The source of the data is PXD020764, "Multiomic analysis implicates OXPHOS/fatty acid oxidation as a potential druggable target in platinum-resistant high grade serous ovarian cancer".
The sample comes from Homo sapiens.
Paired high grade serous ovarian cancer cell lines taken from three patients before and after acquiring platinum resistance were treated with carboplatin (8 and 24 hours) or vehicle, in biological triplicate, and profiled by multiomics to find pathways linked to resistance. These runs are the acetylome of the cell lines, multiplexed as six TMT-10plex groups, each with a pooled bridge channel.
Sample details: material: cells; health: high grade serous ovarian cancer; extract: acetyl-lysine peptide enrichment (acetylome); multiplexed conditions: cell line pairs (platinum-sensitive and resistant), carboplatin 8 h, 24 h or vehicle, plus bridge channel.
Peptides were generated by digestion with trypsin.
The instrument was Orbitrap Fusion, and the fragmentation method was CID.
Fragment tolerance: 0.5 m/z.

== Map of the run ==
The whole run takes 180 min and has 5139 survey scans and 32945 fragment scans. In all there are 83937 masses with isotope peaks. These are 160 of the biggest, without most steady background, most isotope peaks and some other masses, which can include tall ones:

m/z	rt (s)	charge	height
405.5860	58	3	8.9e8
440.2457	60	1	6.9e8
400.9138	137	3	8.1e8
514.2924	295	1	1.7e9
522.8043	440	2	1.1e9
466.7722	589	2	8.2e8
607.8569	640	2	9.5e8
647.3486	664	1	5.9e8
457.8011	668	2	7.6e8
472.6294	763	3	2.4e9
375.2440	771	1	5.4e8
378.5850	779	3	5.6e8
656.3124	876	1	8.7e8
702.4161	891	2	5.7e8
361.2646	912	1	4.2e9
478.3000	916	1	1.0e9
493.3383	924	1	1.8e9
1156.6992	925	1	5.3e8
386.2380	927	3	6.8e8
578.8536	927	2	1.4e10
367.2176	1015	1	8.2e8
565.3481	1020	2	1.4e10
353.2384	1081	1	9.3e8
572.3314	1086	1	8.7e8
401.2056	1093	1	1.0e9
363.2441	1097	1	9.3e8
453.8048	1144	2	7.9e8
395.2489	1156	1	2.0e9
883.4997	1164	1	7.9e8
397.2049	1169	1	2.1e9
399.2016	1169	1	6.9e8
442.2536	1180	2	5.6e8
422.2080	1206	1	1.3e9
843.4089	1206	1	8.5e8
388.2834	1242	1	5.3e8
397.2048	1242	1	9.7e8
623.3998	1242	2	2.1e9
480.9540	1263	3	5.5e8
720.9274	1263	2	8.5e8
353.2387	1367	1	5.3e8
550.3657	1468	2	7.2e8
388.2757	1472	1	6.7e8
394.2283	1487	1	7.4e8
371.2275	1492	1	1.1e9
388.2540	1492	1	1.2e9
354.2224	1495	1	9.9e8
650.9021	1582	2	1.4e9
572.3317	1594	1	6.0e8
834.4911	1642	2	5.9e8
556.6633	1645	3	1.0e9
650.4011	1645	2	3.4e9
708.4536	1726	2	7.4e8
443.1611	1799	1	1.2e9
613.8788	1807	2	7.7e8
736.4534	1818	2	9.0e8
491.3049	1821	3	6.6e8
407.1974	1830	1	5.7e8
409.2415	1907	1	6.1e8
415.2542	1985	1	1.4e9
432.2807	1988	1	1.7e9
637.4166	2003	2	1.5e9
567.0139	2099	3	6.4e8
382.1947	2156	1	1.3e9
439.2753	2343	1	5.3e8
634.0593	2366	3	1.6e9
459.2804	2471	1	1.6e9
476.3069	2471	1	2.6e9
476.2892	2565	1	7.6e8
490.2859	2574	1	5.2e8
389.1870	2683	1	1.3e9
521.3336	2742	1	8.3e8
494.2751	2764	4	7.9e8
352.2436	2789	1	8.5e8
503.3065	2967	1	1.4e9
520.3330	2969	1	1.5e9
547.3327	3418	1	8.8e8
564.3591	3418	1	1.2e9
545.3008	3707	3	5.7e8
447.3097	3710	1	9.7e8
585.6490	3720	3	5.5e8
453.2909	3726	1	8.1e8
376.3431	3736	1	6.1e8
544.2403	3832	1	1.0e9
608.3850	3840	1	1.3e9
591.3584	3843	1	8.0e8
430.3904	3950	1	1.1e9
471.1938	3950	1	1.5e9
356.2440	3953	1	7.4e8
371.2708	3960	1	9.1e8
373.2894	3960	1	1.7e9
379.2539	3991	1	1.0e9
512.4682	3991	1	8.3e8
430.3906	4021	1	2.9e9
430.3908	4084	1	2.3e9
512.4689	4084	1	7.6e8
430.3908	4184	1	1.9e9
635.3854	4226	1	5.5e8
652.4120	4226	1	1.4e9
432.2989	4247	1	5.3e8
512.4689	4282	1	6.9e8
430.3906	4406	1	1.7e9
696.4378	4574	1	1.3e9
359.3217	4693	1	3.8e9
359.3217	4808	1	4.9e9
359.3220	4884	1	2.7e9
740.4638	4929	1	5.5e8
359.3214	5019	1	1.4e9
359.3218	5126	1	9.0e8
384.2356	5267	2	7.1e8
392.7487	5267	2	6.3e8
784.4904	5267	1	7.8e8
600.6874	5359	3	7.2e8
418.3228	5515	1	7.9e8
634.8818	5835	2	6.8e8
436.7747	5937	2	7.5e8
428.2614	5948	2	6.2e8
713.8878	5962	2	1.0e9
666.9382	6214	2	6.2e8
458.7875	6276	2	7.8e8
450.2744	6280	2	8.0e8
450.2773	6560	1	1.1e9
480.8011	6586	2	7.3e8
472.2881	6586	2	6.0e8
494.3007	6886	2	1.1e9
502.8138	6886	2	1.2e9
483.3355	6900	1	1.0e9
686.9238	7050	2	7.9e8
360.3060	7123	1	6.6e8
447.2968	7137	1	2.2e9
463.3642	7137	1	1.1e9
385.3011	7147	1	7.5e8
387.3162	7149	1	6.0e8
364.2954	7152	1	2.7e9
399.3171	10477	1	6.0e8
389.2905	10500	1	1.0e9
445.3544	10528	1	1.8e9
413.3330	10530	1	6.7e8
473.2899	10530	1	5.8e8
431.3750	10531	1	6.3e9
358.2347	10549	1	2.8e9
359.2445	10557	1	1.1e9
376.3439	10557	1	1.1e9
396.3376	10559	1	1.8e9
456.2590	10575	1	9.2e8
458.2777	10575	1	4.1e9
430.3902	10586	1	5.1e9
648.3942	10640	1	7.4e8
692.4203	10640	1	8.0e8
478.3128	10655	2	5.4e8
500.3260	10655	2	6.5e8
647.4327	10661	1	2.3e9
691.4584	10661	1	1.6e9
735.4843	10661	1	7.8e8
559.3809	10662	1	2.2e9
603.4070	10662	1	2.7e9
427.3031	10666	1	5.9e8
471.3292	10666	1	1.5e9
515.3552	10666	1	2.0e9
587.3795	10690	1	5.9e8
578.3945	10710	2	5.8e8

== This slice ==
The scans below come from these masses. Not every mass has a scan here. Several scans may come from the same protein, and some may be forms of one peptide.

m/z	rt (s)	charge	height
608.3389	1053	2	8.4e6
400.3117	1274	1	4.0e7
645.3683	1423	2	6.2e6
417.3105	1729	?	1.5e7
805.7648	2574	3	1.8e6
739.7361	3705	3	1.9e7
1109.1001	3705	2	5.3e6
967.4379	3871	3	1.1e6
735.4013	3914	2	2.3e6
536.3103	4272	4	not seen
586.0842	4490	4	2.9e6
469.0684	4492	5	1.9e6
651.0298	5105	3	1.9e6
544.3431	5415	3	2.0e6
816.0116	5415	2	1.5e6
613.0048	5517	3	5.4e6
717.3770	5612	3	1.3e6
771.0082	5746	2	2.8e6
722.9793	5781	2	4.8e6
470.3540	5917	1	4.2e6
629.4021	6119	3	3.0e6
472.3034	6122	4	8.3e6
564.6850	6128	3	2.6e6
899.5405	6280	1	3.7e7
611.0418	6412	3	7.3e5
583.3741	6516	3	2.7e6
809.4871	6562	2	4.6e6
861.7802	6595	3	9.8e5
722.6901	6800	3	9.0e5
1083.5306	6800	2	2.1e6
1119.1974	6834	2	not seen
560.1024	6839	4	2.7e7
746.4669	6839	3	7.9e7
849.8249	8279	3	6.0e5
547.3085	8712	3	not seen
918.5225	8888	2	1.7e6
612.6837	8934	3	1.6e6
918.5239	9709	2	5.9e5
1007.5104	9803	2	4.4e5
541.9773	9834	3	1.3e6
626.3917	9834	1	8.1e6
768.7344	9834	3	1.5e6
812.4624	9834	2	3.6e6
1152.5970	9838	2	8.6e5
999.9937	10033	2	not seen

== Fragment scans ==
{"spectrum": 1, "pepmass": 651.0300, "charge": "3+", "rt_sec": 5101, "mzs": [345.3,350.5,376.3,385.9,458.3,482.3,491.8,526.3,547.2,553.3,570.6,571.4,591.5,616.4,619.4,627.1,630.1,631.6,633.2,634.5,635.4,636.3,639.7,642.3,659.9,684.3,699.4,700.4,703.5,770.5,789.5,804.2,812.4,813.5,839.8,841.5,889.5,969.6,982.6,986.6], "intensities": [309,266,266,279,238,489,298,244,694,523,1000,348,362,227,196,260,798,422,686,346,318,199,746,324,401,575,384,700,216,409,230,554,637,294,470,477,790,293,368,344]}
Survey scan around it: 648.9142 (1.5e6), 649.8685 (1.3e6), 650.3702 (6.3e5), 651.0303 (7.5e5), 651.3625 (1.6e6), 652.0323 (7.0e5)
Ions assigned: 345.3 y3 +AVR; 482.3 y4 +H; 553.3 y5 +A; 684.3 y6 +M; 812.4 y7 +Q; 982.6 y8 +K[+42.0106]; 491.8 y8++; 591.5 y10++ +AQ; 627.1 y11++ +A; 458.3 b2 +[+229.1629]-DL; 699.4 b4 +IQ; 350.5 b4++; 770.5 b5 +A; 385.9 b5++; 841.5 b6 +A; 969.6 b7 +Q; 570.6 b8++ +K[+42.0106]; 839.8 b13++; 889.5 b14++ +V; 804.2 y14++ or b12++; 813.5 y7 13C
Hits: {"[+229.1629]-DLIQAAQK[+42.0106]QMAHAVR": "confident, 99%"}
From: Putative Polycomb group protein ASXL2 (ASXL2, Q76L83)

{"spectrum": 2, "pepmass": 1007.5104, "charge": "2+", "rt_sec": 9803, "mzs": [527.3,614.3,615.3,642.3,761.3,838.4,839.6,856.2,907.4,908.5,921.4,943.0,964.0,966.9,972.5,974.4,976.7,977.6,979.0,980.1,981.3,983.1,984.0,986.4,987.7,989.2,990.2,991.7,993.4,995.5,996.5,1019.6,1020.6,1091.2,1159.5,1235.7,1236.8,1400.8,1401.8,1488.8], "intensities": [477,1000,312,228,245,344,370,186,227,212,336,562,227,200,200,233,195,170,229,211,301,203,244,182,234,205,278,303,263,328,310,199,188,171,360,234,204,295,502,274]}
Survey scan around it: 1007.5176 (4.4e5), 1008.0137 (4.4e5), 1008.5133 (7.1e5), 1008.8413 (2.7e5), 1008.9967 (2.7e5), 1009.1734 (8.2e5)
Ions assigned: 527.3 y5; 614.3 y6 +S; 761.3 y7 +F; 908.5 y8 +F; 995.5 y9 +S; 921.4 y16++; 642.3 b5; 1019.6 b8 +TLY; 1400.8 b11 +SFF; 838.4 b7-H2O; 615.3 y6 13C
Hits: {"[+42.0106]-MIGQK[+42.0106]TLYSFFSPSPAR": "confident, 99%"}
From: Uracil-DNA glycosylase (UNG, P13051)

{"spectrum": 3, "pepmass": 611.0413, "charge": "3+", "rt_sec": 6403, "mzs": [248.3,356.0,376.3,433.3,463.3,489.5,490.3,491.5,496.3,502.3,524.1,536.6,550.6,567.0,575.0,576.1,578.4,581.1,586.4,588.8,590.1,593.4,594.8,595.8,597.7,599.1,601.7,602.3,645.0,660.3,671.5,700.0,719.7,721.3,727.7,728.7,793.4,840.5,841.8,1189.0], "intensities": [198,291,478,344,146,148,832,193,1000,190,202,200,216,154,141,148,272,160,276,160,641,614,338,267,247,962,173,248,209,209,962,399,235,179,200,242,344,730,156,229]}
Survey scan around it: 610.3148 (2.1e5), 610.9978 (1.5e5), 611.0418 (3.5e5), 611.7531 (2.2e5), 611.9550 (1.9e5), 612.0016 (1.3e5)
Ions assigned: 376.3 y1 +K[+229.1629]; 433.3 y2 +G; 490.3 y3 +G; 660.3 y4 +K[+42.0106]; 496.3 y7++ +PYA; 588.8 y9++ +LA; 645.0 y10++ +L; 840.5 b6; 586.4 b9++ +PYA; 671.5 b10++ +K[+42.0106]; 700.0 b11++ +G; 728.7 b12++ +G; 491.5 y3 13C
Hits: {"[+229.1629]-VVDLLAPYAK[+42.0106]GGK[+229.1629]": "confident, 99%"}
From: ATP synthase F(1) complex subunit beta, mitochondrial (ATP5F1B, P06576)

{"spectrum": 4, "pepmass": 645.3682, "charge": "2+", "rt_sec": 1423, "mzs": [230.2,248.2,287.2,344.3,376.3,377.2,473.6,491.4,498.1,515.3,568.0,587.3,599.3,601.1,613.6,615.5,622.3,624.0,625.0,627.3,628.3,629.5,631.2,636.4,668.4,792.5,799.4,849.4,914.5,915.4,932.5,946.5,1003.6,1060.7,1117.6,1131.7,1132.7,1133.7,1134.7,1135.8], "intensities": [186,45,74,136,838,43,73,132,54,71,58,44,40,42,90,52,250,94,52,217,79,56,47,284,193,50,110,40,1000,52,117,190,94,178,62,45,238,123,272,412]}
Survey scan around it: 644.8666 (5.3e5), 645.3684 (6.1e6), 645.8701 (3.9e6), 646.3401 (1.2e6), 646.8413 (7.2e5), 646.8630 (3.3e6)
Ions assigned: 376.3 y1 +K[+229.1629]; 491.4 y2 +D; 622.3 y3 +M; 792.5 y4 +K[+42.0106]; 849.4 y5 +G; 946.5 y6 +P; 1003.6 y7 +G; 287.2 b1 +[+229.1629]-G; 344.3 b2 +G; 668.4 b5 +PGK[+42.0106]; 799.4 b6 +M; 914.5 b7 +D; 636.4 parent-H2O++; 377.2 y1 13C; 915.4 b7 13C
Hits: {"[+229.1629]-GGPGK[+42.0106]MDK[+229.1629]": "confident, 99%"}
From: RNA-binding protein EWS (EWSR1, Q01844)

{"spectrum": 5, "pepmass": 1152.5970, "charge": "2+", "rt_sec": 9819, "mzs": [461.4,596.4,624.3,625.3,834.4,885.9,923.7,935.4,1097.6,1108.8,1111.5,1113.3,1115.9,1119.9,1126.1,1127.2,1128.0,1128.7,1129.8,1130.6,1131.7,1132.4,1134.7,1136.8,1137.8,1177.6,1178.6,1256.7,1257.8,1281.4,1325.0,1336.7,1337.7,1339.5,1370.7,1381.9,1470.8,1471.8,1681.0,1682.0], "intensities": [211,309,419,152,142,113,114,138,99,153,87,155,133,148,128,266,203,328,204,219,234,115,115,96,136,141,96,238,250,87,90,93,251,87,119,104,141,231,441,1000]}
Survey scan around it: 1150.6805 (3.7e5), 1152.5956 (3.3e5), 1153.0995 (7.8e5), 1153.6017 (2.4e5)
Ions assigned: 923.7 y8; 1256.7 y11 +EGF; 1470.8 y13 +TI; 1681.0 y15 +PL; 461.4 b3 +[+229.1629]-SSG; 624.3 b4 +Y; 834.4 b6 +PL; 935.4 b7 +T; 1177.6 b9 +IE; 1381.9 b11 +GF; 596.4 a4; 625.3 b4 13C; 1178.6 b9 13C
Hits: {"[+229.1629]-SSGYPLTIEGFAYLWSGAR": "fairly confident, 90%"}
From: Heterogeneous nuclear ribonucleoprotein U-like protein 1 (HNRNPUL1, Q9BUJ2)

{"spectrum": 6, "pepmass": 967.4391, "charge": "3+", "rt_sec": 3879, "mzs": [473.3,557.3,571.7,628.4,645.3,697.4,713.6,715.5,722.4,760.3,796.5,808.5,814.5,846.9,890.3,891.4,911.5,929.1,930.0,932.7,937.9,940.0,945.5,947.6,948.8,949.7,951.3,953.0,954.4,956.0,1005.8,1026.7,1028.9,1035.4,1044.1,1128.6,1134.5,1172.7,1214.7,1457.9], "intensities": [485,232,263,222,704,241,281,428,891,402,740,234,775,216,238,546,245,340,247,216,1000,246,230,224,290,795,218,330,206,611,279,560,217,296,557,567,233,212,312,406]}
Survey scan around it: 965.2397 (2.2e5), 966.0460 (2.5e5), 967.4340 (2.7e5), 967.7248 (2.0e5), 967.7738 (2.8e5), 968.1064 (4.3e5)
Ions assigned: 473.3 y4; 645.3 y6 +GD; 760.3 y7 +D; 891.4 y8 +M; 571.7 y10++ +NH; 722.4 y13++ +GED; 808.5 y15++ +GD; 937.9 y17++ +MQ; 1044.1 y19++ +PD; 1172.7 y22++ +ASV; 557.3 b3 +[+229.1629]-DLV; 715.5 b5 +AS; 814.5 b6 +V; 911.5 b7 +P; 1026.7 b8 +D; 1457.9 b12; 1005.8 b17++; 1128.6 b19++ +MD; 1214.7 b21++ +GD; 713.6 y13-H2O++; 697.4 b5-H2O; 796.5 b6-H2O; 628.4 b4 or y6-NH3; 1035.4 y19-NH3++ or y19-H2O++
Hits: {"[+229.1629]-DLVASVPDMQGDGEDNHMDGDK[+42.0106]GAR": "confident, 99%"}
From: Dr1-associated corepressor (DRAP1, Q14919)

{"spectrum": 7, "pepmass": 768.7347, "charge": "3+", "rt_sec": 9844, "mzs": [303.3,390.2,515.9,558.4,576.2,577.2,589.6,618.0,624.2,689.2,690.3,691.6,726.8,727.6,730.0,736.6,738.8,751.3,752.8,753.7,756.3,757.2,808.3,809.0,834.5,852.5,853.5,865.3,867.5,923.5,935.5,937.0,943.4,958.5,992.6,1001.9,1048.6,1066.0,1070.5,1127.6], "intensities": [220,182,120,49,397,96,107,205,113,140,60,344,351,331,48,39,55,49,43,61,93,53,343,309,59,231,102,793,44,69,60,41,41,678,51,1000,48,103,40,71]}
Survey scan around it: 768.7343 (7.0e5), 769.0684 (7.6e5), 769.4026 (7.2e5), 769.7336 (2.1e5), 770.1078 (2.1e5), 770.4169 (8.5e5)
The same neutral mass as scan 5, in a different charge state and at about the same time. The peaks in common include scan 5's b4, b7 and y8.
Ions assigned: 303.3 y3 +GAR; 390.2 y4 +S; 576.2 y5 +W; 689.2 y6 +L; 852.5 y7 +Y; 923.5 y8 +A; 1070.5 y9 +F; 1127.6 y10 +G; 624.2 b4; 935.5 b7 +PLT; 1048.6 b8 +I; 589.6 b9++ +E; 618.0 b10++ +G; 691.6 b11++ +F; 726.8 b12++ +A; 808.3 b13++ +Y; 865.3 b14++ +L; 958.5 b15++ +W; 1001.9 b16++ +S; 1066.0 b18++ +GA; 558.4 y5-H2O; 992.6 b16-H2O++; 577.2 y5 13C; 690.3 y6 13C; 853.5 y7 13C
Hits: {"[+229.1629]-SSGYPLTIEGFAYLWSGAR": "confident, 99%"}
From: Heterogeneous nuclear ribonucleoprotein U-like protein 1 (HNRNPUL1, Q9BUJ2)

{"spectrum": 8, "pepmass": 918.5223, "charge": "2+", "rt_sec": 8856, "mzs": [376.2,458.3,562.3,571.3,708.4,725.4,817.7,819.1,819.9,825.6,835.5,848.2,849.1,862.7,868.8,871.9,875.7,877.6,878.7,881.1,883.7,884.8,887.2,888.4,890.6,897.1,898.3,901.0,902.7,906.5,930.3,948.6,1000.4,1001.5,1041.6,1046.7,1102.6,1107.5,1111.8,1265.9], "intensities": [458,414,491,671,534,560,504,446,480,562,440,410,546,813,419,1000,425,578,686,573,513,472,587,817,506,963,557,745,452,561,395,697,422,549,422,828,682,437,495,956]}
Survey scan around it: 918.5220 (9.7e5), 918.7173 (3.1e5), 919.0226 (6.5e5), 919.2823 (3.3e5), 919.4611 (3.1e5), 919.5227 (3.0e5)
Ions assigned: 376.2 y1 +K[+229.1629]; 562.3 y2 +W; 725.4 y3 +Y; 888.4 y4 +Y; 1001.5 y5 +L; 1102.6 y6 +T; 458.3 b2 +[+229.1629]-DL; 571.3 b3 +I; 835.5 b5 +YT; 948.6 b6 +L
Hits: {"[+229.1629]-DLIYTLYYWK[+229.1629]": "confident, 99%"}
From: Tissue factor (F3, P13726)

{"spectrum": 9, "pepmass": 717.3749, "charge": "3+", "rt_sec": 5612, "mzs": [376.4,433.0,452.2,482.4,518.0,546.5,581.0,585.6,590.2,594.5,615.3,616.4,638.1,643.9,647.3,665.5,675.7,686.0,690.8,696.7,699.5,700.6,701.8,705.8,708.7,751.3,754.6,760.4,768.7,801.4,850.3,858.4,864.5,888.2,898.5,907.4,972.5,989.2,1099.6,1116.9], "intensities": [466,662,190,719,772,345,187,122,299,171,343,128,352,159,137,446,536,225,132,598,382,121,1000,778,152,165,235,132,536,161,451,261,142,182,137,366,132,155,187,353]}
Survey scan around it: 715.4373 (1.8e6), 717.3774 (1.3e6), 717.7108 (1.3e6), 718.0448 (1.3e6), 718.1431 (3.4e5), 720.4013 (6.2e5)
Ions assigned: 452.2 y3 +NYR; 615.3 y4 +Y; 801.4 y5 +W; 858.4 y6 +G; 972.5 y7 +N; 594.5 y10++ +AGS; 643.9 y11++ +V; 751.3 b4; 376.4 b4++; 864.5 b5 +I; 433.0 b5++; 482.4 b6++ +V; 518.0 b7++ +A; 546.5 b8++ +G; 590.2 b9++ +S; 647.3 b10++ +N; 675.7 b11++ +G; 768.7 b12++ +W; 850.3 b13++ +Y; 907.4 b14++ +N; 581.0 b9-H2O++; 638.1 b10-H2O++; 616.4 y4 13C
Hits: {"[+229.1629]-HWVVIVAGSNGWYNYR": "confident, 99%"}
From: Legumain (LGMN, Q99538)

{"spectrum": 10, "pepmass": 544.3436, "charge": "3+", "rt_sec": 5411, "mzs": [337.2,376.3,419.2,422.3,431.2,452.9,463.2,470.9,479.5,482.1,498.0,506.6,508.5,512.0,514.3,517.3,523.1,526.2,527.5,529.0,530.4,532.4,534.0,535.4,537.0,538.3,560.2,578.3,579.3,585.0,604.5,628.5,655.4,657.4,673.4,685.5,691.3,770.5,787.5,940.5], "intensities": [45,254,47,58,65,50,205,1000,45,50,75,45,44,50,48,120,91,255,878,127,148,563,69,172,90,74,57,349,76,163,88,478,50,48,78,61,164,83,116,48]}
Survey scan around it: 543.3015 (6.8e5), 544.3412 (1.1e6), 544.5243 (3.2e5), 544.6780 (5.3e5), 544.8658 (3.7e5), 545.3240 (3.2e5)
Ions assigned: 376.3 y1 +K[+229.1629]; 463.2 y2 +S; 578.3 y3 +D; 691.3 y4 +L; 431.2 y5++ +K[+42.0106]; 523.1 y7++ +AL; 657.4 b5; 770.5 b6 +L; 940.5 b7 +K[+42.0106]; 470.9 b7++; 527.5 b8++ +L; 585.0 b9++ +D; 628.5 b10++ +S; 560.2 y3-H2O; 673.4 y4-H2O; 422.3 y5-H2O++; 514.3 y7-H2O++; 579.3 y3 13C
Hits: {"[+229.1629]-VLSGALK[+42.0106]LDSK[+229.1629]": "confident, 99%"}
From: Ethylmalonyl-CoA decarboxylase (ECHDC1, Q9NTX5)

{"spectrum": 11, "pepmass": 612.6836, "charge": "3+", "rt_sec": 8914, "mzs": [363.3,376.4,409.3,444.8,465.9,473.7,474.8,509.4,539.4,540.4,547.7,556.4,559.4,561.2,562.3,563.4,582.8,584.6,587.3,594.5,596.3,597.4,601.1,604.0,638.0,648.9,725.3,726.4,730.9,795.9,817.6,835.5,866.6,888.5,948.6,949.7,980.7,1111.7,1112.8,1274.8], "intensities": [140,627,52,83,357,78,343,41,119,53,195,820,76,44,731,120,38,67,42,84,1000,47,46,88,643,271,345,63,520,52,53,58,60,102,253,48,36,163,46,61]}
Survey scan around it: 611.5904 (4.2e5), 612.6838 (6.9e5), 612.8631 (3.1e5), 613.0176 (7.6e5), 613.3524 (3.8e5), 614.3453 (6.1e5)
The same neutral mass as scan 8, at another charge. The peaks in common include scan 8's b5, b6, y1, y2, y3 and y4.
Ions assigned: 376.4 y1 +K[+229.1629]; 562.3 y2 +W; 725.3 y3 +Y; 363.3 y3++; 888.5 y4 +Y; 444.8 y4++; 835.5 b5; 948.6 b6 +L; 474.8 b6++; 1111.7 b7 +Y; 556.4 b7++; 1274.8 b8 +Y; 638.0 b8++; 730.9 b9++ +W; 817.6 b5-H2O; 409.3 b5-H2O++; 465.9 b6-H2O++; 547.7 b7-H2O++; 563.4 y2 13C; 726.4 y3 13C; 949.7 b6 13C; 1112.8 b7 13C
Hits: {"[+229.1629]-DLIYTLYYWK[+229.1629]": "confident, 99%"}
From: Tissue factor (F3, P13726)

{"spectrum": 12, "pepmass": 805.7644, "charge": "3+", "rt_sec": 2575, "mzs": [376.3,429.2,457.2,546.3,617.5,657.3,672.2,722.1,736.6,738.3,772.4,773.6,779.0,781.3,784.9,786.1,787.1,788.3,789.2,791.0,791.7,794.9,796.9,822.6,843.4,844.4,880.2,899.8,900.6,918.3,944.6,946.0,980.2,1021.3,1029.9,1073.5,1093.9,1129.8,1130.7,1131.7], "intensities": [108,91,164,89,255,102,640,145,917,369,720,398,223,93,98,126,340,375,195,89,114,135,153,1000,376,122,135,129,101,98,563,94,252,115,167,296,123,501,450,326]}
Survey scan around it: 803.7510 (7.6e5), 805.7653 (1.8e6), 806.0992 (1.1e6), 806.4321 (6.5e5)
Ions assigned: 376.3 y1 +K[+229.1629]; 546.3 y2 +K[+42.0106]; 617.5 y3 +A; 843.4 y5 +PE; 736.6 y10++; 822.6 y12++ +GD; 880.2 y13++ +D; 980.2 y15++ +AE; 1029.9 y16++ +V; 457.2 b3 +[+229.1629]-GAV; 657.3 b5 +AE; 772.4 b6 +D; 787.1 b13++; 899.8 b15++ +PE; 429.2 a3; 672.2 y9++ or b11++; 944.6 y14++ or b8; 1073.5 b9 or y7; 773.6 b6 13C; 844.4 y5 13C
Hits: {"[+229.1629]-GAVAEDGDELRTEPEAK[+42.0106]K[+229.1629]": "confident, 99%"}
From: DNA repair nuclease/redox regulator APEX1 (APEX1, P27695)

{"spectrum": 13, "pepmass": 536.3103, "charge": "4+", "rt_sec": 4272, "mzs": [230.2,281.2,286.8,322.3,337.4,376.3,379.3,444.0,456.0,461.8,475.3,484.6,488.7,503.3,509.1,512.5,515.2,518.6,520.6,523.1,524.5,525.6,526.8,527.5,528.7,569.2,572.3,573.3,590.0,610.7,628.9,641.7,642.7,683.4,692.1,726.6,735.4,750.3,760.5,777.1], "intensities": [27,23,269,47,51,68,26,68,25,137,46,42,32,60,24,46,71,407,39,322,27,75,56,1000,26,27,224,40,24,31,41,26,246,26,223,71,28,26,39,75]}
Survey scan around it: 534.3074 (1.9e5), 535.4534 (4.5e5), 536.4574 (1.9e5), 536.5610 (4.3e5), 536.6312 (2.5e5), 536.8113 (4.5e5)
Ions assigned: 376.3 y1 +K[+229.1629]; 475.3 y2 +V; 572.3 y3 +P; 286.8 y3++; 760.5 y5 +ST; 628.9 y9++; 750.3 y11++ +NE; 515.2 b3 +[+229.1629]-DGL; 528.7 b7++; 642.7 b9++ +NI; 692.1 b10++ +V; 735.4 b11++ +S; 573.3 y3 13C
Hits: {"[+229.1629]-DGLQNEK[+42.0106]NIVSTPVK[+229.1629]": "confident, 99%"}
From: Hydroxymethylglutaryl-CoA lyase, mitochondrial (HMGCL, P35914)

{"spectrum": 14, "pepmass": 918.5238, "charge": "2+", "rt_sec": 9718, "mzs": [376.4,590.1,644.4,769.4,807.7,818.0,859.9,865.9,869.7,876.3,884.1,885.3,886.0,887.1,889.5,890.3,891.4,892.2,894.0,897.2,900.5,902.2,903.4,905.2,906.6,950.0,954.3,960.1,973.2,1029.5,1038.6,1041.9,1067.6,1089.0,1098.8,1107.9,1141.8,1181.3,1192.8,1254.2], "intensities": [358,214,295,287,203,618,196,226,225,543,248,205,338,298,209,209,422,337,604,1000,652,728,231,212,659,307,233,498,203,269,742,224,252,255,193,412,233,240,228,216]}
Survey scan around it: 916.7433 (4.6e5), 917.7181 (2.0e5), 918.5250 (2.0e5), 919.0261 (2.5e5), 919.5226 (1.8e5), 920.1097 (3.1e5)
Ions assigned: 376.4 y1 +K[+229.1629]; 769.4 y4 +YMV; 1029.5 y6 +FI; 1192.8 y7 +Y; 644.4 b4; 1067.6 b7 +YFI
Hits: {"[+229.1629]-ETLAYFIYMVK[+229.1629]": "leaning, 75%", "[+229.1629]-PISQGGIHGRISATGR": "doubtful, 5%", "anything else": "doubtful, 20%"}
From: Histone deacetylase complex subunit SAP30L (SAP30L, Q9HAJ7), if the peptide is right

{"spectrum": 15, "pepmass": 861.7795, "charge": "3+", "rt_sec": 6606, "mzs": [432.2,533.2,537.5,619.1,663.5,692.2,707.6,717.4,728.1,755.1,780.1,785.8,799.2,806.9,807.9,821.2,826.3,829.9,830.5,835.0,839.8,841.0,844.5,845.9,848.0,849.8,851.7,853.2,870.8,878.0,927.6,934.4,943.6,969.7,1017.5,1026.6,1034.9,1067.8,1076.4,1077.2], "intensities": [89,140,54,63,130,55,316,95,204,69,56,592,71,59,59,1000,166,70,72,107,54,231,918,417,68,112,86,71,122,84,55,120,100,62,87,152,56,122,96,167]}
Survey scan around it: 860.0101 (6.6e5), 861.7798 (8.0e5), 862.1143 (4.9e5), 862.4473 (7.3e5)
Ions assigned: 432.2 y3 +PC[+57.0215]R; 533.2 y4 +T; 844.5 y7 +PTL; 943.6 y8 +V; 537.5 b3 +[+229.1629]-HLG; 707.6 b5 +GI; 663.5 b10++; 728.1 b11++ +E; 785.8 b12++ +D; 821.2 b13++ +A; 870.8 b14++ +V; 969.7 b16++ +PT; 1067.8 b18-H2O++; 1017.5 b17-H2O++ or b17-NH3++
Hits: {"[+229.1629]-HLGGIPWTYAEDAVPTLTPC[+57.0215]R": "confident, 99%"}
From: Cytochrome b-c1 complex subunit 1, mitochondrial (UQCRC1, P31930)

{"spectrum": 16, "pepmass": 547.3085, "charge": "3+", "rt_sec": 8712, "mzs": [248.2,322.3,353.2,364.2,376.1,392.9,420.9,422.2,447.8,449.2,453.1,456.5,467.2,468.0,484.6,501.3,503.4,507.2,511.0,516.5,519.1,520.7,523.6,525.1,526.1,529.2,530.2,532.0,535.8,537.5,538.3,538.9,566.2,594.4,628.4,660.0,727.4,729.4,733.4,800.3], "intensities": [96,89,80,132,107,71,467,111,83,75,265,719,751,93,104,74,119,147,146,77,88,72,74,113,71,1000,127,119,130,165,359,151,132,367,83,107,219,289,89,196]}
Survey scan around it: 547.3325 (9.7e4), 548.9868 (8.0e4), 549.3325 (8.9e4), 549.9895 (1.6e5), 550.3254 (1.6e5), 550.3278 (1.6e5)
Ions assigned: 453.1 y3 +MM[+15.9949]R; 566.2 y4 +L; 729.4 y5 +Y; 800.3 y6 +A; 507.2 y8++ +VI; 628.4 b4; 727.4 b5 +V; 420.9 b6++ +I; 456.5 b7++ +A; 538.3 b8++ +Y; 594.4 b9++ +L; 660.0 b10++ +M; 733.4 b11++ +M[+15.9949]
Hits: {"[+229.1629]-SPTLVIAYLMM[+15.9949]R": "leaning, 80%", "[+229.1629]-SPTLVIAYLM[+15.9949]MR": "doubtful, 10%"}
From: Dual specificity protein phosphatase 3 (DUSP3, P51452)

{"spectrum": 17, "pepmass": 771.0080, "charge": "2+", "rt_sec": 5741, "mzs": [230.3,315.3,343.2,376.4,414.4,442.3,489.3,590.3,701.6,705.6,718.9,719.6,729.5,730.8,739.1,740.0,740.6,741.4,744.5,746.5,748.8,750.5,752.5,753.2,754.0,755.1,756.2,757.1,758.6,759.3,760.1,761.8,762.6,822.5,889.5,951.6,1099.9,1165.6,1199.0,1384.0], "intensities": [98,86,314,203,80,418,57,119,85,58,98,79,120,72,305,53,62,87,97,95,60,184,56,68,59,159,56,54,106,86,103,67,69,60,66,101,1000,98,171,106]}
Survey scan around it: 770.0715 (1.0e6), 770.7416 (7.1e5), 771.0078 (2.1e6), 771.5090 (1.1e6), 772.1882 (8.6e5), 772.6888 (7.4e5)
Ions assigned: 376.4 y1 +K[+229.1629]; 489.3 y2 +I; 590.3 y3 +T; 719.6 y4 +E; 889.5 y5 +K[+42.0106]; 1099.9 y7 +PL; 1199.0 y8 +V; 343.2 b1 +[+229.1629]-L; 442.3 b2 +V; 822.5 b5 +PLK[+42.0106]; 951.6 b6 +E; 1165.6 b8 +TI; 701.6 y4-H2O; 315.3 a1; 414.4 a2
Hits: {"[+229.1629]-LVPLK[+42.0106]ETIK[+229.1629]": "confident, 99%"}
From: ATP synthase F(1) complex subunit beta, mitochondrial (ATP5F1B, P06576)

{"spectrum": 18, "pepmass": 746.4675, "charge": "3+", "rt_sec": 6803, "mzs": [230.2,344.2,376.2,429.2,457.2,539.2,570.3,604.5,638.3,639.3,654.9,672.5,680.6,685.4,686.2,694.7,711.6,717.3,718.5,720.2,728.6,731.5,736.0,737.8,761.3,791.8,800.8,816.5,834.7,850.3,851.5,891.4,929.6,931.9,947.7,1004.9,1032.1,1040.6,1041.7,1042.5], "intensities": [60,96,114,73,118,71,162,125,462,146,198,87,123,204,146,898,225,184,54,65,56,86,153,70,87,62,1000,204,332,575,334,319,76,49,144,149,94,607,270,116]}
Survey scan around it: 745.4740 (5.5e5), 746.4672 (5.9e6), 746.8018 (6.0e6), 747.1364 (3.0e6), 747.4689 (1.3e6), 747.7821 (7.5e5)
Ions assigned: 376.2 y1 +K[+229.1629]; 539.2 y2 +Y; 638.3 y3 +V; 604.5 y6++ +K[+229.1629]PD; 654.9 y7++ +T; 711.6 y8++ +I; 761.3 y9++ +V; 834.7 y10++ +F; 891.4 y11++ +L; 947.7 y12++ +I; 344.2 b1 +[+229.1629]-N; 457.2 b2 +I; 570.3 b3 +L; 717.3 b4 +F; 816.5 b5 +V; 929.6 b6 +I; 694.7 b8++ +TK[+229.1629]; 800.8 b10++ +PD; 931.9 b12++ +VY; 685.4 b8-H2O++; 429.2 a2; 850.3 y5 or b11++; 639.3 y3 13C
Hits: {"[+229.1629]-NILFVITK[+229.1629]PDVYK[+229.1629]": "confident, 99%"}
From: Nascent polypeptide-associated complex subunit alpha (NACA, Q13765) (or a close relative)

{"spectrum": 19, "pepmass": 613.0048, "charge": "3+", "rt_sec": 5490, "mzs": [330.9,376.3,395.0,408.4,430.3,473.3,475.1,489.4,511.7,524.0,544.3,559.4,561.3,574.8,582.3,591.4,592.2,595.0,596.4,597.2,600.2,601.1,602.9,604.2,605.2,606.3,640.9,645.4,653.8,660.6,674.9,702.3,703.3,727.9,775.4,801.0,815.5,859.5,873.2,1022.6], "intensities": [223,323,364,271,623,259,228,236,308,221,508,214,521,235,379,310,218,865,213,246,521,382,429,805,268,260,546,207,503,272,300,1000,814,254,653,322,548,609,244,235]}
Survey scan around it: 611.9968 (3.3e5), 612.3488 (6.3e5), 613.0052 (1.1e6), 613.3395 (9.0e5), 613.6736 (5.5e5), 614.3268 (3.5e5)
Ions assigned: 475.1 y3 +HYR; 645.4 y5 +GI; 702.3 y6 +G; 815.5 y7 +I; 408.4 y7++; 561.3 b3 +[+229.1629]-MTV; 330.9 b4++ +V; 859.5 b6 +QA; 1022.6 b7 +Y; 511.7 b7++; 597.2 b9++ +IG; 559.4 b8-H2O++
Hits: {"[+229.1629]-MTVVQAYIGGIHYR": "confident, 99%"}
From: Plasma membrane calcium-transporting ATPase 4 (ATP2B4, P23634)

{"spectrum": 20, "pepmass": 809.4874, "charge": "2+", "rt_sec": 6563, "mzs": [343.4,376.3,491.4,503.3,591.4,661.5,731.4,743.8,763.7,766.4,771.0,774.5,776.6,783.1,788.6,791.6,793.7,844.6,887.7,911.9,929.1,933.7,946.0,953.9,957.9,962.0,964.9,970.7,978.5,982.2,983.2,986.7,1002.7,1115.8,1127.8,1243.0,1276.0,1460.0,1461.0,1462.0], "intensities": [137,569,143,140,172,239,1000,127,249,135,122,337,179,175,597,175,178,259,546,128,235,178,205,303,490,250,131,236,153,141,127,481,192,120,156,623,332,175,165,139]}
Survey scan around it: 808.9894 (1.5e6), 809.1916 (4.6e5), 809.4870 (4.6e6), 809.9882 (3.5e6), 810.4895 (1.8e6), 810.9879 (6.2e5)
Ions assigned: 376.3 y1 +K[+229.1629]; 491.4 y2 +D; 661.5 y3 +K[+42.0106]; 774.5 y4 +L; 887.7 y5 +I; 1002.7 y6 +D; 1115.8 y7 +L; 1276.0 y8 +C[+57.0215]; 343.4 b1 +[+229.1629]-I; 503.3 b2 +C[+57.0215]; 731.4 b4 +LD; 844.6 b5 +I; 957.9 b6 +L; 1127.8 b7 +K[+42.0106]; 1243.0 b8 +D
Hits: {"[+229.1629]-IC[+57.0215]LDILK[+42.0106]DK[+229.1629]": "confident, 99%"}
From: Ubiquitin-conjugating enzyme E2 N (UBE2N, P61088)

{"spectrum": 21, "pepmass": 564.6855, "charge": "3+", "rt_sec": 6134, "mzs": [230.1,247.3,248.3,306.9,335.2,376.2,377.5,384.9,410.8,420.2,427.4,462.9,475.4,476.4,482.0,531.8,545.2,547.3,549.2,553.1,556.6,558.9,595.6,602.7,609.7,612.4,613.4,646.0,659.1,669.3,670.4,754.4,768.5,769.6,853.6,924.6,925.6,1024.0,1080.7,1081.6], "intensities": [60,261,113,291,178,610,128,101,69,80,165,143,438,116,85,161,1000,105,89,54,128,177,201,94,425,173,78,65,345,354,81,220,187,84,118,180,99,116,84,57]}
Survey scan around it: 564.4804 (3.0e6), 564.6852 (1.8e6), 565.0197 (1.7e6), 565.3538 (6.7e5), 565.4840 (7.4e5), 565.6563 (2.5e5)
Ions assigned: 376.2 y1 +K[+229.1629]; 475.4 y2 +V; 768.5 y5 +PPV; 384.9 y5++; 669.3 b3 +[+229.1629]-WPR; 335.2 b3++; 924.6 b6 +PAS; 462.9 b6++; 609.7 b9++ +PPV; 659.1 b10++ +V; 558.9 parent-H2O+++; 476.4 y2 13C; 670.4 b3 13C; 769.6 y5 13C; 925.6 b6 13C
Hits: {"[+229.1629]-WPRPASPPVVK[+229.1629]": "leaning, 80%", "anything else": "doubtful, 20%"}
From: Sphingosine-1-phosphate phosphatase 1 (SGPP1, Q9BX95), if the peptide is right

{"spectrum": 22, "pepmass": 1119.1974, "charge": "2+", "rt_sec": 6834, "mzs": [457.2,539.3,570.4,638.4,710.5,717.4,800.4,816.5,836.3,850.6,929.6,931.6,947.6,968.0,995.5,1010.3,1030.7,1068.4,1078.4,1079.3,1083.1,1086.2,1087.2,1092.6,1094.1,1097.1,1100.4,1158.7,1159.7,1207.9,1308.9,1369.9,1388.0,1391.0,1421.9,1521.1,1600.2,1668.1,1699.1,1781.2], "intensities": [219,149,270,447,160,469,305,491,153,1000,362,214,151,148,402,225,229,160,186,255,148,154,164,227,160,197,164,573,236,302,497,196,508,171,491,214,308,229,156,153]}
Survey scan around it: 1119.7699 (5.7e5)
Same neutral mass as scan 18, in a different charge state. The peaks in common include that scan's b3, b4, b5, b6, b12++, y2, y3 and y12++.
Ions assigned: 539.3 y2 +YK[+229.1629]; 638.4 y3 +V; 850.6 y5 +PD; 1207.9 y6 +K[+229.1629]; 1308.9 y7 +T; 1421.9 y8 +I; 1521.1 y9 +V; 1668.1 y10 +F; 1781.2 y11 +L; 947.6 y12++ +I; 457.2 b2 +[+229.1629]-NI; 570.4 b3 +L; 717.4 b4 +F; 816.5 b5 +V; 929.6 b6 +I; 1030.7 b7 +T; 1388.0 b8 +K[+229.1629]; 1600.2 b10 +PD; 1699.1 b11 +V; 931.6 b12++ +Y; 1369.9 b8-H2O
Hits: {"[+229.1629]-NILFVITK[+229.1629]PDVYK[+229.1629]": "confident, 99%"}
From: Nascent polypeptide-associated complex subunit alpha (NACA, Q13765) (or a close relative)

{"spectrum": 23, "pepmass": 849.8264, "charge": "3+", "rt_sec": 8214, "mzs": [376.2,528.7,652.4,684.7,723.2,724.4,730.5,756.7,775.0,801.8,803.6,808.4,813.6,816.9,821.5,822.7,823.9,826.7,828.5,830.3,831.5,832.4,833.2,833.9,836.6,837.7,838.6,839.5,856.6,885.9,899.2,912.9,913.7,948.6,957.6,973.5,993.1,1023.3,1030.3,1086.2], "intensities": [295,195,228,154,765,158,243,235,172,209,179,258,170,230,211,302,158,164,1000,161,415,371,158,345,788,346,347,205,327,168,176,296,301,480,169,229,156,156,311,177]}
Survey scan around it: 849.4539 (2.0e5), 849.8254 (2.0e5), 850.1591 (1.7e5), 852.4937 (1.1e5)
Ions assigned: 376.2 y1 +K[+229.1629]; 652.4 y3 +YL; 723.2 y4 +A; 836.6 y5 +I; 973.5 y6 +H; 730.5 b5; 957.6 b7 +VQ; 856.6 b13++; 912.9 b14++ +I; 948.6 b15++ +A; 1030.3 b16++ +Y; 724.4 y4 13C; 837.7 y5 13C
Hits: {"[+229.1629]-ESIGNVQVLLEYHIAYLK[+229.1629]": "fairly confident, 90%"}
From: RNA-binding protein FXR1 (FXR1, P51114)

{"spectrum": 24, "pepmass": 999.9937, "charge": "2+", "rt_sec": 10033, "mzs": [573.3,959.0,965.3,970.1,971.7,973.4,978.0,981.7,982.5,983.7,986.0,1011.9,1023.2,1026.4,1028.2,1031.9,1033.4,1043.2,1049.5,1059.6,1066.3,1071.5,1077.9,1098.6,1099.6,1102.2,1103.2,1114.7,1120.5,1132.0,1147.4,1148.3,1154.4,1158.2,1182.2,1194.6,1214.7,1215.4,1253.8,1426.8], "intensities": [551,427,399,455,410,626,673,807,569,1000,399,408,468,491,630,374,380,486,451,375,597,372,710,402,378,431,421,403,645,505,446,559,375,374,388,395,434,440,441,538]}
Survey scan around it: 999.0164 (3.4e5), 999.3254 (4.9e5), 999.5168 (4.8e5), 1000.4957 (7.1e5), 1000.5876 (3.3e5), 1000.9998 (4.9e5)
Ions assigned: -
Hits: no confident match

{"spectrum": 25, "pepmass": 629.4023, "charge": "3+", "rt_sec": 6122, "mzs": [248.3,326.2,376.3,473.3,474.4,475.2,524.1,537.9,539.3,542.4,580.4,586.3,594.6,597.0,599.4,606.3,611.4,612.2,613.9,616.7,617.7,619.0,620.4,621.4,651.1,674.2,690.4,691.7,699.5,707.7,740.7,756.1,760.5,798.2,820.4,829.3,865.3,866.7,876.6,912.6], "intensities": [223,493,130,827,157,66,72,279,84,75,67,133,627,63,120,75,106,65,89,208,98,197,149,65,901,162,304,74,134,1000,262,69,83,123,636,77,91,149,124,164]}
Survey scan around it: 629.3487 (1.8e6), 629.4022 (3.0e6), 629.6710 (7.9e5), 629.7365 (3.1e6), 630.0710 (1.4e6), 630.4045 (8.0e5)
Ions assigned: 376.3 y1 +K[+229.1629]; 473.3 y2 +P; 586.3 y3 +I; 699.5 y4 +I; 537.9 b7++; 594.6 b8++ +I; 651.1 b9++ +I; 707.7 b10++ +I; 756.1 b11++ +P; 580.4 y8-H2O++; 474.4 y2 13C
Hits: {"[+229.1629]-ILPRSDYIIIPK[+229.1629]": "fairly confident, 90%"}
From: HMG domain-containing protein 3 (HMGXB3, Q12766)

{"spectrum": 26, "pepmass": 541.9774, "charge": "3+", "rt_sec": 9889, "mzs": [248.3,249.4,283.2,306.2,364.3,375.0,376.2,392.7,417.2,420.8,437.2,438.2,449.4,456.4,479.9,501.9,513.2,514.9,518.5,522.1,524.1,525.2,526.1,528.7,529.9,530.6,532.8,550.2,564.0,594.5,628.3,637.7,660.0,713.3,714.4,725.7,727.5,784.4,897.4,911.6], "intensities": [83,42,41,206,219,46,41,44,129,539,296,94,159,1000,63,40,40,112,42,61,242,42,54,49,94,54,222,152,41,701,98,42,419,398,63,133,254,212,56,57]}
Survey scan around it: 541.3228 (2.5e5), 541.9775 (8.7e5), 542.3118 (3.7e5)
Ions assigned: 306.2 y2 +MR; 437.2 y3 +M; 550.2 y4 +L; 713.3 y5 +Y; 784.4 y6 +A; 392.7 y6++; 897.4 y7 +I; 449.4 y7++; 628.3 b4; 727.5 b5 +V; 364.3 b5++; 420.8 b6++ +I; 911.6 b7 +A; 456.4 b7++; 594.5 b9++ +YL; 660.0 b10++ +M; 725.7 b11++ +M; 438.2 y3 13C; 714.4 y5 13C
Hits: {"[+229.1629]-SPTLVIAYLMMR": "confident, 99%"}
From: Dual specificity protein phosphatase 3 (DUSP3, P51452)

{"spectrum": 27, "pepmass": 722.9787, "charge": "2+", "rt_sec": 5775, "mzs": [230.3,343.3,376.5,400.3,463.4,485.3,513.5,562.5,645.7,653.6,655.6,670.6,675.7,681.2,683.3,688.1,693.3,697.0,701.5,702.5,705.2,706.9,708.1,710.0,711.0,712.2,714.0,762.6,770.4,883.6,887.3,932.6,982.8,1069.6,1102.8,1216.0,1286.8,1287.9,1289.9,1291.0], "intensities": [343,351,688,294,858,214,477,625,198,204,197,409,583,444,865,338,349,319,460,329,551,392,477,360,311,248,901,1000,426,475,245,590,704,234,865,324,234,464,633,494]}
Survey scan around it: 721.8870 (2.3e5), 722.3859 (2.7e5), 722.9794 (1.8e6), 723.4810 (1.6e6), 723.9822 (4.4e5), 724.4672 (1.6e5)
Ions assigned: 376.5 y1 +K[+229.1629]; 463.4 y2 +S; 562.5 y3 +V; 675.7 y4 +L; 762.6 y5 +S; 932.6 y6 +K[+42.0106]; 1102.8 y8 +GL; 343.3 b1 +[+229.1629]-L; 400.3 b2 +G; 513.5 b3 +L; 770.4 b5 +K[+42.0106]S; 883.6 b6 +L; 982.8 b7 +V; 1069.6 b8 +S; 485.3 a3; 655.6 a4; 714.0 parent-H2O++
Hits: {"[+229.1629]-LGLK[+42.0106]SLVSK[+229.1629]": "fairly confident, 85%", "[+229.1629]-LGIK[+42.0106]SLVSK[+229.1629]": "doubtful, 15%"}
From: Histone H1.4 (H1-4, P10412) (or a close relative)

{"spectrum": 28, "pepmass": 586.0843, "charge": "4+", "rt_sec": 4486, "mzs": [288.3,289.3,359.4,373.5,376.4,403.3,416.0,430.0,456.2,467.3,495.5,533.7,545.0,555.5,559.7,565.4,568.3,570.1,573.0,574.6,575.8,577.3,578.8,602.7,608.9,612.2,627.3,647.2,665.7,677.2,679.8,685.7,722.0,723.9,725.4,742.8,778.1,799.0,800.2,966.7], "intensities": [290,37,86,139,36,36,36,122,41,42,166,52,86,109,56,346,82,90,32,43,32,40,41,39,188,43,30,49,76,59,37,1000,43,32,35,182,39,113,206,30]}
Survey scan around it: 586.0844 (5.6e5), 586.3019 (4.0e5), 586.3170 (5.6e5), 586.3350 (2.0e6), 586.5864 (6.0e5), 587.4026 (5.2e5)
Ions assigned: 288.3 y2 +IR; 403.3 y3 +D; 627.3 y10++; 742.8 y12++ +MV; 799.0 y13++ +L; 373.5 b4++; 430.0 b5++ +L; 545.0 b7++ +MV; 722.0 b10++ +QLL; 800.2 b11++ +R; 685.7 b15+++; 725.4 y6-H2O; 467.3 a2; 608.9 b8++ or b13+++
Hits: {"[+229.1629]-QHLHLMVQLLRPQDDIR": "confident, 99%"}
From: Protein phosphatase Slingshot homolog 3 (SSH3, Q8TE77)

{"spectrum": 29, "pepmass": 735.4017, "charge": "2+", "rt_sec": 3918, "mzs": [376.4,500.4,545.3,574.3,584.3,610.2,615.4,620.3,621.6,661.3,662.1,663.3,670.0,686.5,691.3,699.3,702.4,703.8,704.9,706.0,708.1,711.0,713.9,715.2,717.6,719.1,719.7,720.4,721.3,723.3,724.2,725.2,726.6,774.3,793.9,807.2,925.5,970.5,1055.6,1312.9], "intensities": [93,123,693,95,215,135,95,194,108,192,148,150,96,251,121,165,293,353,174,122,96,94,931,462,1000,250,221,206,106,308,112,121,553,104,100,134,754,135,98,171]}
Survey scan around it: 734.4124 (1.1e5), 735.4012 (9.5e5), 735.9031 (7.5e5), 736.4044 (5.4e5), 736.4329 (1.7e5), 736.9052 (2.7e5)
Ions assigned: 545.3 y4; 807.2 y6 +FD; 970.5 y7 +Y; 500.4 b3 +[+229.1629]-GNV; 663.3 b4 +Y; 925.5 b6 +FD; 726.6 parent-H2O++
Hits: {"[+229.1629]-GNVYFDLK[+42.0106]SR": "fairly confident, 90%"}
From: Probable cysteine--tRNA ligase, mitochondrial (CARS2, Q9HA77)

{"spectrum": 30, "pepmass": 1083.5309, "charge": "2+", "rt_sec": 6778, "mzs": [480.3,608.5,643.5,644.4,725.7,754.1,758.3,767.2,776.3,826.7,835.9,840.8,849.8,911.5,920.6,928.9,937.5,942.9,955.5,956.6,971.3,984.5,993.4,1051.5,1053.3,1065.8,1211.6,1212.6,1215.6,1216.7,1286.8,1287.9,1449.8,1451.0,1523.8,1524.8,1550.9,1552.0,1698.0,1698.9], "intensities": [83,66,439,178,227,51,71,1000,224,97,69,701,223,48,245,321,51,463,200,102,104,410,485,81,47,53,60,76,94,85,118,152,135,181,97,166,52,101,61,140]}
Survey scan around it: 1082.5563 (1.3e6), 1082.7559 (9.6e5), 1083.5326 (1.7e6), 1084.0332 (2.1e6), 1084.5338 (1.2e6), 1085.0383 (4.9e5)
Ions assigned: 1211.6 y9; 1523.8 y12 +PNT; 480.3 b2 +[+229.1629]-HL; 643.5 b3 +Y; 955.5 b6 +PNT; 1215.6 b8 +PY; 608.5 b8++; 1286.8 b9 +A; 1449.8 b10 +Y; 725.7 b10++; 1550.9 b11 +T; 1698.0 b12 +F; 849.8 b12++; 942.9 b13++ +W; 993.4 b14++ +T; 937.5 b6-H2O; 644.4 b3 13C; 956.6 b6 13C; 1216.7 b8 13C
Hits: {"[+229.1629]-HLYPNTPYAYTFWTY": "confident, 99%"}
From: DNA repair nuclease/redox regulator APEX1 (APEX1, P27695)

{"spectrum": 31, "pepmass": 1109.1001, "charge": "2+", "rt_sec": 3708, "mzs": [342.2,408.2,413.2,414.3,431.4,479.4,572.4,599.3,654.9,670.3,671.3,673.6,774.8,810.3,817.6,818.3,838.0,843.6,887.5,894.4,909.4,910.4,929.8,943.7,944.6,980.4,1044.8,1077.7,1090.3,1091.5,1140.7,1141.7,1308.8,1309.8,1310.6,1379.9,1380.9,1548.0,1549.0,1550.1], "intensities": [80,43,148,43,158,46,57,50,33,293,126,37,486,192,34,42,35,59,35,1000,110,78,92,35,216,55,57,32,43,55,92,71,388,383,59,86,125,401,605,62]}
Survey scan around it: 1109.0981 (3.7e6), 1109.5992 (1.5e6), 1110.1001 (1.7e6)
Ions assigned: 572.4 y3 +PVK[+229.1629]; 673.6 y4 +T; 843.6 y5 +K[+42.0106]; 1140.7 y8 +PAE; 1308.8 y10 +PA; 654.9 y10++; 1379.9 y11 +A; 1548.0 y13 +PA; 774.8 y13++; 894.4 y16++ +PAA; 929.8 y17++ +A; 980.4 y18++ +T; 1044.8 y19++ +E; 431.4 b4; 599.3 b6 +PA; 670.3 b7 +A; 909.4 b10 +PAA; 1077.7 b12 +PA; 342.2 b3-H2O; 413.2 b4-H2O; 810.3 y14++ or a9; 414.3 b4-H2O 13C; 671.3 b7 13C; 910.4 b10 13C; 1141.7 y8 13C; 1309.8 y10 13C
Hits: {"[+42.0106]-SETAPAAPAAPAPAEK[+42.0106]TPVK[+229.1629]": "confident, 99%"}
From: Histone H1.4 (H1-4, P10412)

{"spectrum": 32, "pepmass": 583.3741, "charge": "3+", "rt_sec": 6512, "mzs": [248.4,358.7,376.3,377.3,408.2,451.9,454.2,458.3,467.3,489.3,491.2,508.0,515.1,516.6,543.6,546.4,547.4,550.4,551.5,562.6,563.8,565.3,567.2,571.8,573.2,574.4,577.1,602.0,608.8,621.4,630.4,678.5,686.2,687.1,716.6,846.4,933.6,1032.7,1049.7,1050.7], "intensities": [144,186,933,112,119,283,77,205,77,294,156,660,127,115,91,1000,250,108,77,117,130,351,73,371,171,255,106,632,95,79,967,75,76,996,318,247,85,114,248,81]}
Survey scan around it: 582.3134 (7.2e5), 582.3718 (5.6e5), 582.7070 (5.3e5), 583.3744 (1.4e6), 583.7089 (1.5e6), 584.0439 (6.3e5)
Ions assigned: 376.3 y1 +K[+229.1629]; 489.3 y2 +I; 546.4 y3 +G; 716.6 y4 +K[+42.0106]; 408.2 y5++ +V; 451.9 y6++ +S; 565.3 y8++ +II; 846.4 b5; 933.6 b6 +S; 467.3 b6++; 1032.7 b7 +V; 602.0 b8++ +K[+42.0106]; 630.4 b9++ +G; 687.1 b10++ +I; 458.3 b6-H2O++; 621.4 b9-H2O++; 508.0 b7-H2O++ or y7++; 377.3 y1 13C; 547.4 y3 13C
Hits: {"[+229.1629]-NLYIISVK[+42.0106]GIK[+229.1629]": "confident, 99%"}
From: Large ribosomal subunit protein uL14 (RPL23, P62829)

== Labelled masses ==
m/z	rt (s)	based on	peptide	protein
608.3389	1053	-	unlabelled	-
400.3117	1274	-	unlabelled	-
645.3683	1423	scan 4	[+229.1629]-GGPGK[+42.0106]MDK[+229.1629]	EWSR1
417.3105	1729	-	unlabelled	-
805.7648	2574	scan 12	[+229.1629]-GAVAEDGDELRTEPEAK[+42.0106]K[+229.1629]	APEX1
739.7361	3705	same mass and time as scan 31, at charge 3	[+42.0106]-SETAPAAPAAPAPAEK[+42.0106]TPVK[+229.1629]	H1-4
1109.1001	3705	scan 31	[+42.0106]-SETAPAAPAAPAPAEK[+42.0106]TPVK[+229.1629]	H1-4
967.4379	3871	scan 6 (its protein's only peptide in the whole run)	[+229.1629]-DLVASVPDMQGDGEDNHMDGDK[+42.0106]GAR	DRAP1 (rests on one peptide)
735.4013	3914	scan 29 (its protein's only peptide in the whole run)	[+229.1629]-GNVYFDLK[+42.0106]SR	CARS2 (rests on one peptide)
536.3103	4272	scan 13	[+229.1629]-DGLQNEK[+42.0106]NIVSTPVK[+229.1629]	HMGCL
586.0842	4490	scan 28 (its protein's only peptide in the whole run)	[+229.1629]-QHLHLMVQLLRPQDDIR	SSH3 (rests on one peptide)
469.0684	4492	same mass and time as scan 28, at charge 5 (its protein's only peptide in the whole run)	[+229.1629]-QHLHLMVQLLRPQDDIR	SSH3 (rests on one peptide)
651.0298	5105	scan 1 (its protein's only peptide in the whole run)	[+229.1629]-DLIQAAQK[+42.0106]QMAHAVR	ASXL2 (rests on one peptide)
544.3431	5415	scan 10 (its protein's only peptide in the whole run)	[+229.1629]-VLSGALK[+42.0106]LDSK[+229.1629]	ECHDC1 (rests on one peptide)
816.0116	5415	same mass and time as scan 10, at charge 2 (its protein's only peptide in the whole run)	[+229.1629]-VLSGALK[+42.0106]LDSK[+229.1629]	ECHDC1 (rests on one peptide)
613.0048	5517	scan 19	[+229.1629]-MTVVQAYIGGIHYR	ATP2B4
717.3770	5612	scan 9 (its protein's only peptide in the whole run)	[+229.1629]-HWVVIVAGSNGWYNYR	LGMN (rests on one peptide)
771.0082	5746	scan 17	[+229.1629]-LVPLK[+42.0106]ETIK[+229.1629]	ATP5F1B
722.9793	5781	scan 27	[+229.1629]-LGLK[+42.0106]SLVSK[+229.1629]	H1-4 (or a close relative)
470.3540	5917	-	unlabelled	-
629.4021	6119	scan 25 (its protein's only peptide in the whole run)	[+229.1629]-ILPRSDYIIIPK[+229.1629]	HMGXB3 (rests on one peptide)
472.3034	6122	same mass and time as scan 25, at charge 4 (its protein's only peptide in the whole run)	[+229.1629]-ILPRSDYIIIPK[+229.1629]	HMGXB3 (rests on one peptide)
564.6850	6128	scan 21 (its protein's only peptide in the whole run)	[+229.1629]-WPRPASPPVVK[+229.1629] (uncertain)	SGPP1, if the peptide is right (rests on one peptide)
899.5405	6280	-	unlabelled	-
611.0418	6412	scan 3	[+229.1629]-VVDLLAPYAK[+42.0106]GGK[+229.1629]	ATP5F1B
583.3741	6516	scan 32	[+229.1629]-NLYIISVK[+42.0106]GIK[+229.1629]	RPL23
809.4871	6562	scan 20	[+229.1629]-IC[+57.0215]LDILK[+42.0106]DK[+229.1629]	UBE2N
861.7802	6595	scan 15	[+229.1629]-HLGGIPWTYAEDAVPTLTPC[+57.0215]R	UQCRC1
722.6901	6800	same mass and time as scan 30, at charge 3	[+229.1629]-HLYPNTPYAYTFWTY	APEX1
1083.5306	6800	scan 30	[+229.1629]-HLYPNTPYAYTFWTY	APEX1
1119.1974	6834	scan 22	[+229.1629]-NILFVITK[+229.1629]PDVYK[+229.1629]	NACA (or a close relative)
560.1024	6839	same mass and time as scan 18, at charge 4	[+229.1629]-NILFVITK[+229.1629]PDVYK[+229.1629]	NACA (or a close relative)
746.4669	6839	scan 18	[+229.1629]-NILFVITK[+229.1629]PDVYK[+229.1629]	NACA (or a close relative)
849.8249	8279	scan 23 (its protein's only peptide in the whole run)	[+229.1629]-ESIGNVQVLLEYHIAYLK[+229.1629]	FXR1 (rests on one peptide)
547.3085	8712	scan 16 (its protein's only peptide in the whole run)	[+229.1629]-SPTLVIAYLMM[+15.9949]R (site uncertain)	DUSP3 (rests on one peptide)
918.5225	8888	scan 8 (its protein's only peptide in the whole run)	[+229.1629]-DLIYTLYYWK[+229.1629]	F3 (rests on one peptide)
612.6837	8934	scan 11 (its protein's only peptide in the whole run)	[+229.1629]-DLIYTLYYWK[+229.1629]	F3 (rests on one peptide)
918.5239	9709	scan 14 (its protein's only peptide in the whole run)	[+229.1629]-ETLAYFIYMVK[+229.1629] (uncertain)	SAP30L, if the peptide is right (rests on one peptide)
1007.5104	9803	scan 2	[+42.0106]-MIGQK[+42.0106]TLYSFFSPSPAR	UNG
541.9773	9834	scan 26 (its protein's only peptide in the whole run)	[+229.1629]-SPTLVIAYLMMR	DUSP3 (rests on one peptide)
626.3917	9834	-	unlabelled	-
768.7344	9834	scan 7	[+229.1629]-SSGYPLTIEGFAYLWSGAR	HNRNPUL1
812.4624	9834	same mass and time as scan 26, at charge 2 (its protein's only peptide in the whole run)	[+229.1629]-SPTLVIAYLMMR	DUSP3 (rests on one peptide)
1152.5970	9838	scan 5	[+229.1629]-SSGYPLTIEGFAYLWSGAR	HNRNPUL1
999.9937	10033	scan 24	unlabelled	-

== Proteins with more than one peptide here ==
- Scans 3 and 17: 2 peptides of ATP synthase F(1) complex subunit beta, mitochondrial (ATP5F1B, P06576). These scans cover residues 189-201 and 481-489 of its 529 residues.
- Scans 12 and 30: 2 peptides of DNA repair nuclease/redox regulator APEX1 (APEX1, P27695). These scans cover residues 8-25 and 255-269 of its 318 residues.
- Scans 27 and 31: 2 peptides of Histone H1.4 (H1-4, P10412). These scans cover residues 2-21 and 82-90 of its 219 residues. 1 of the peptides could also come from a close relative.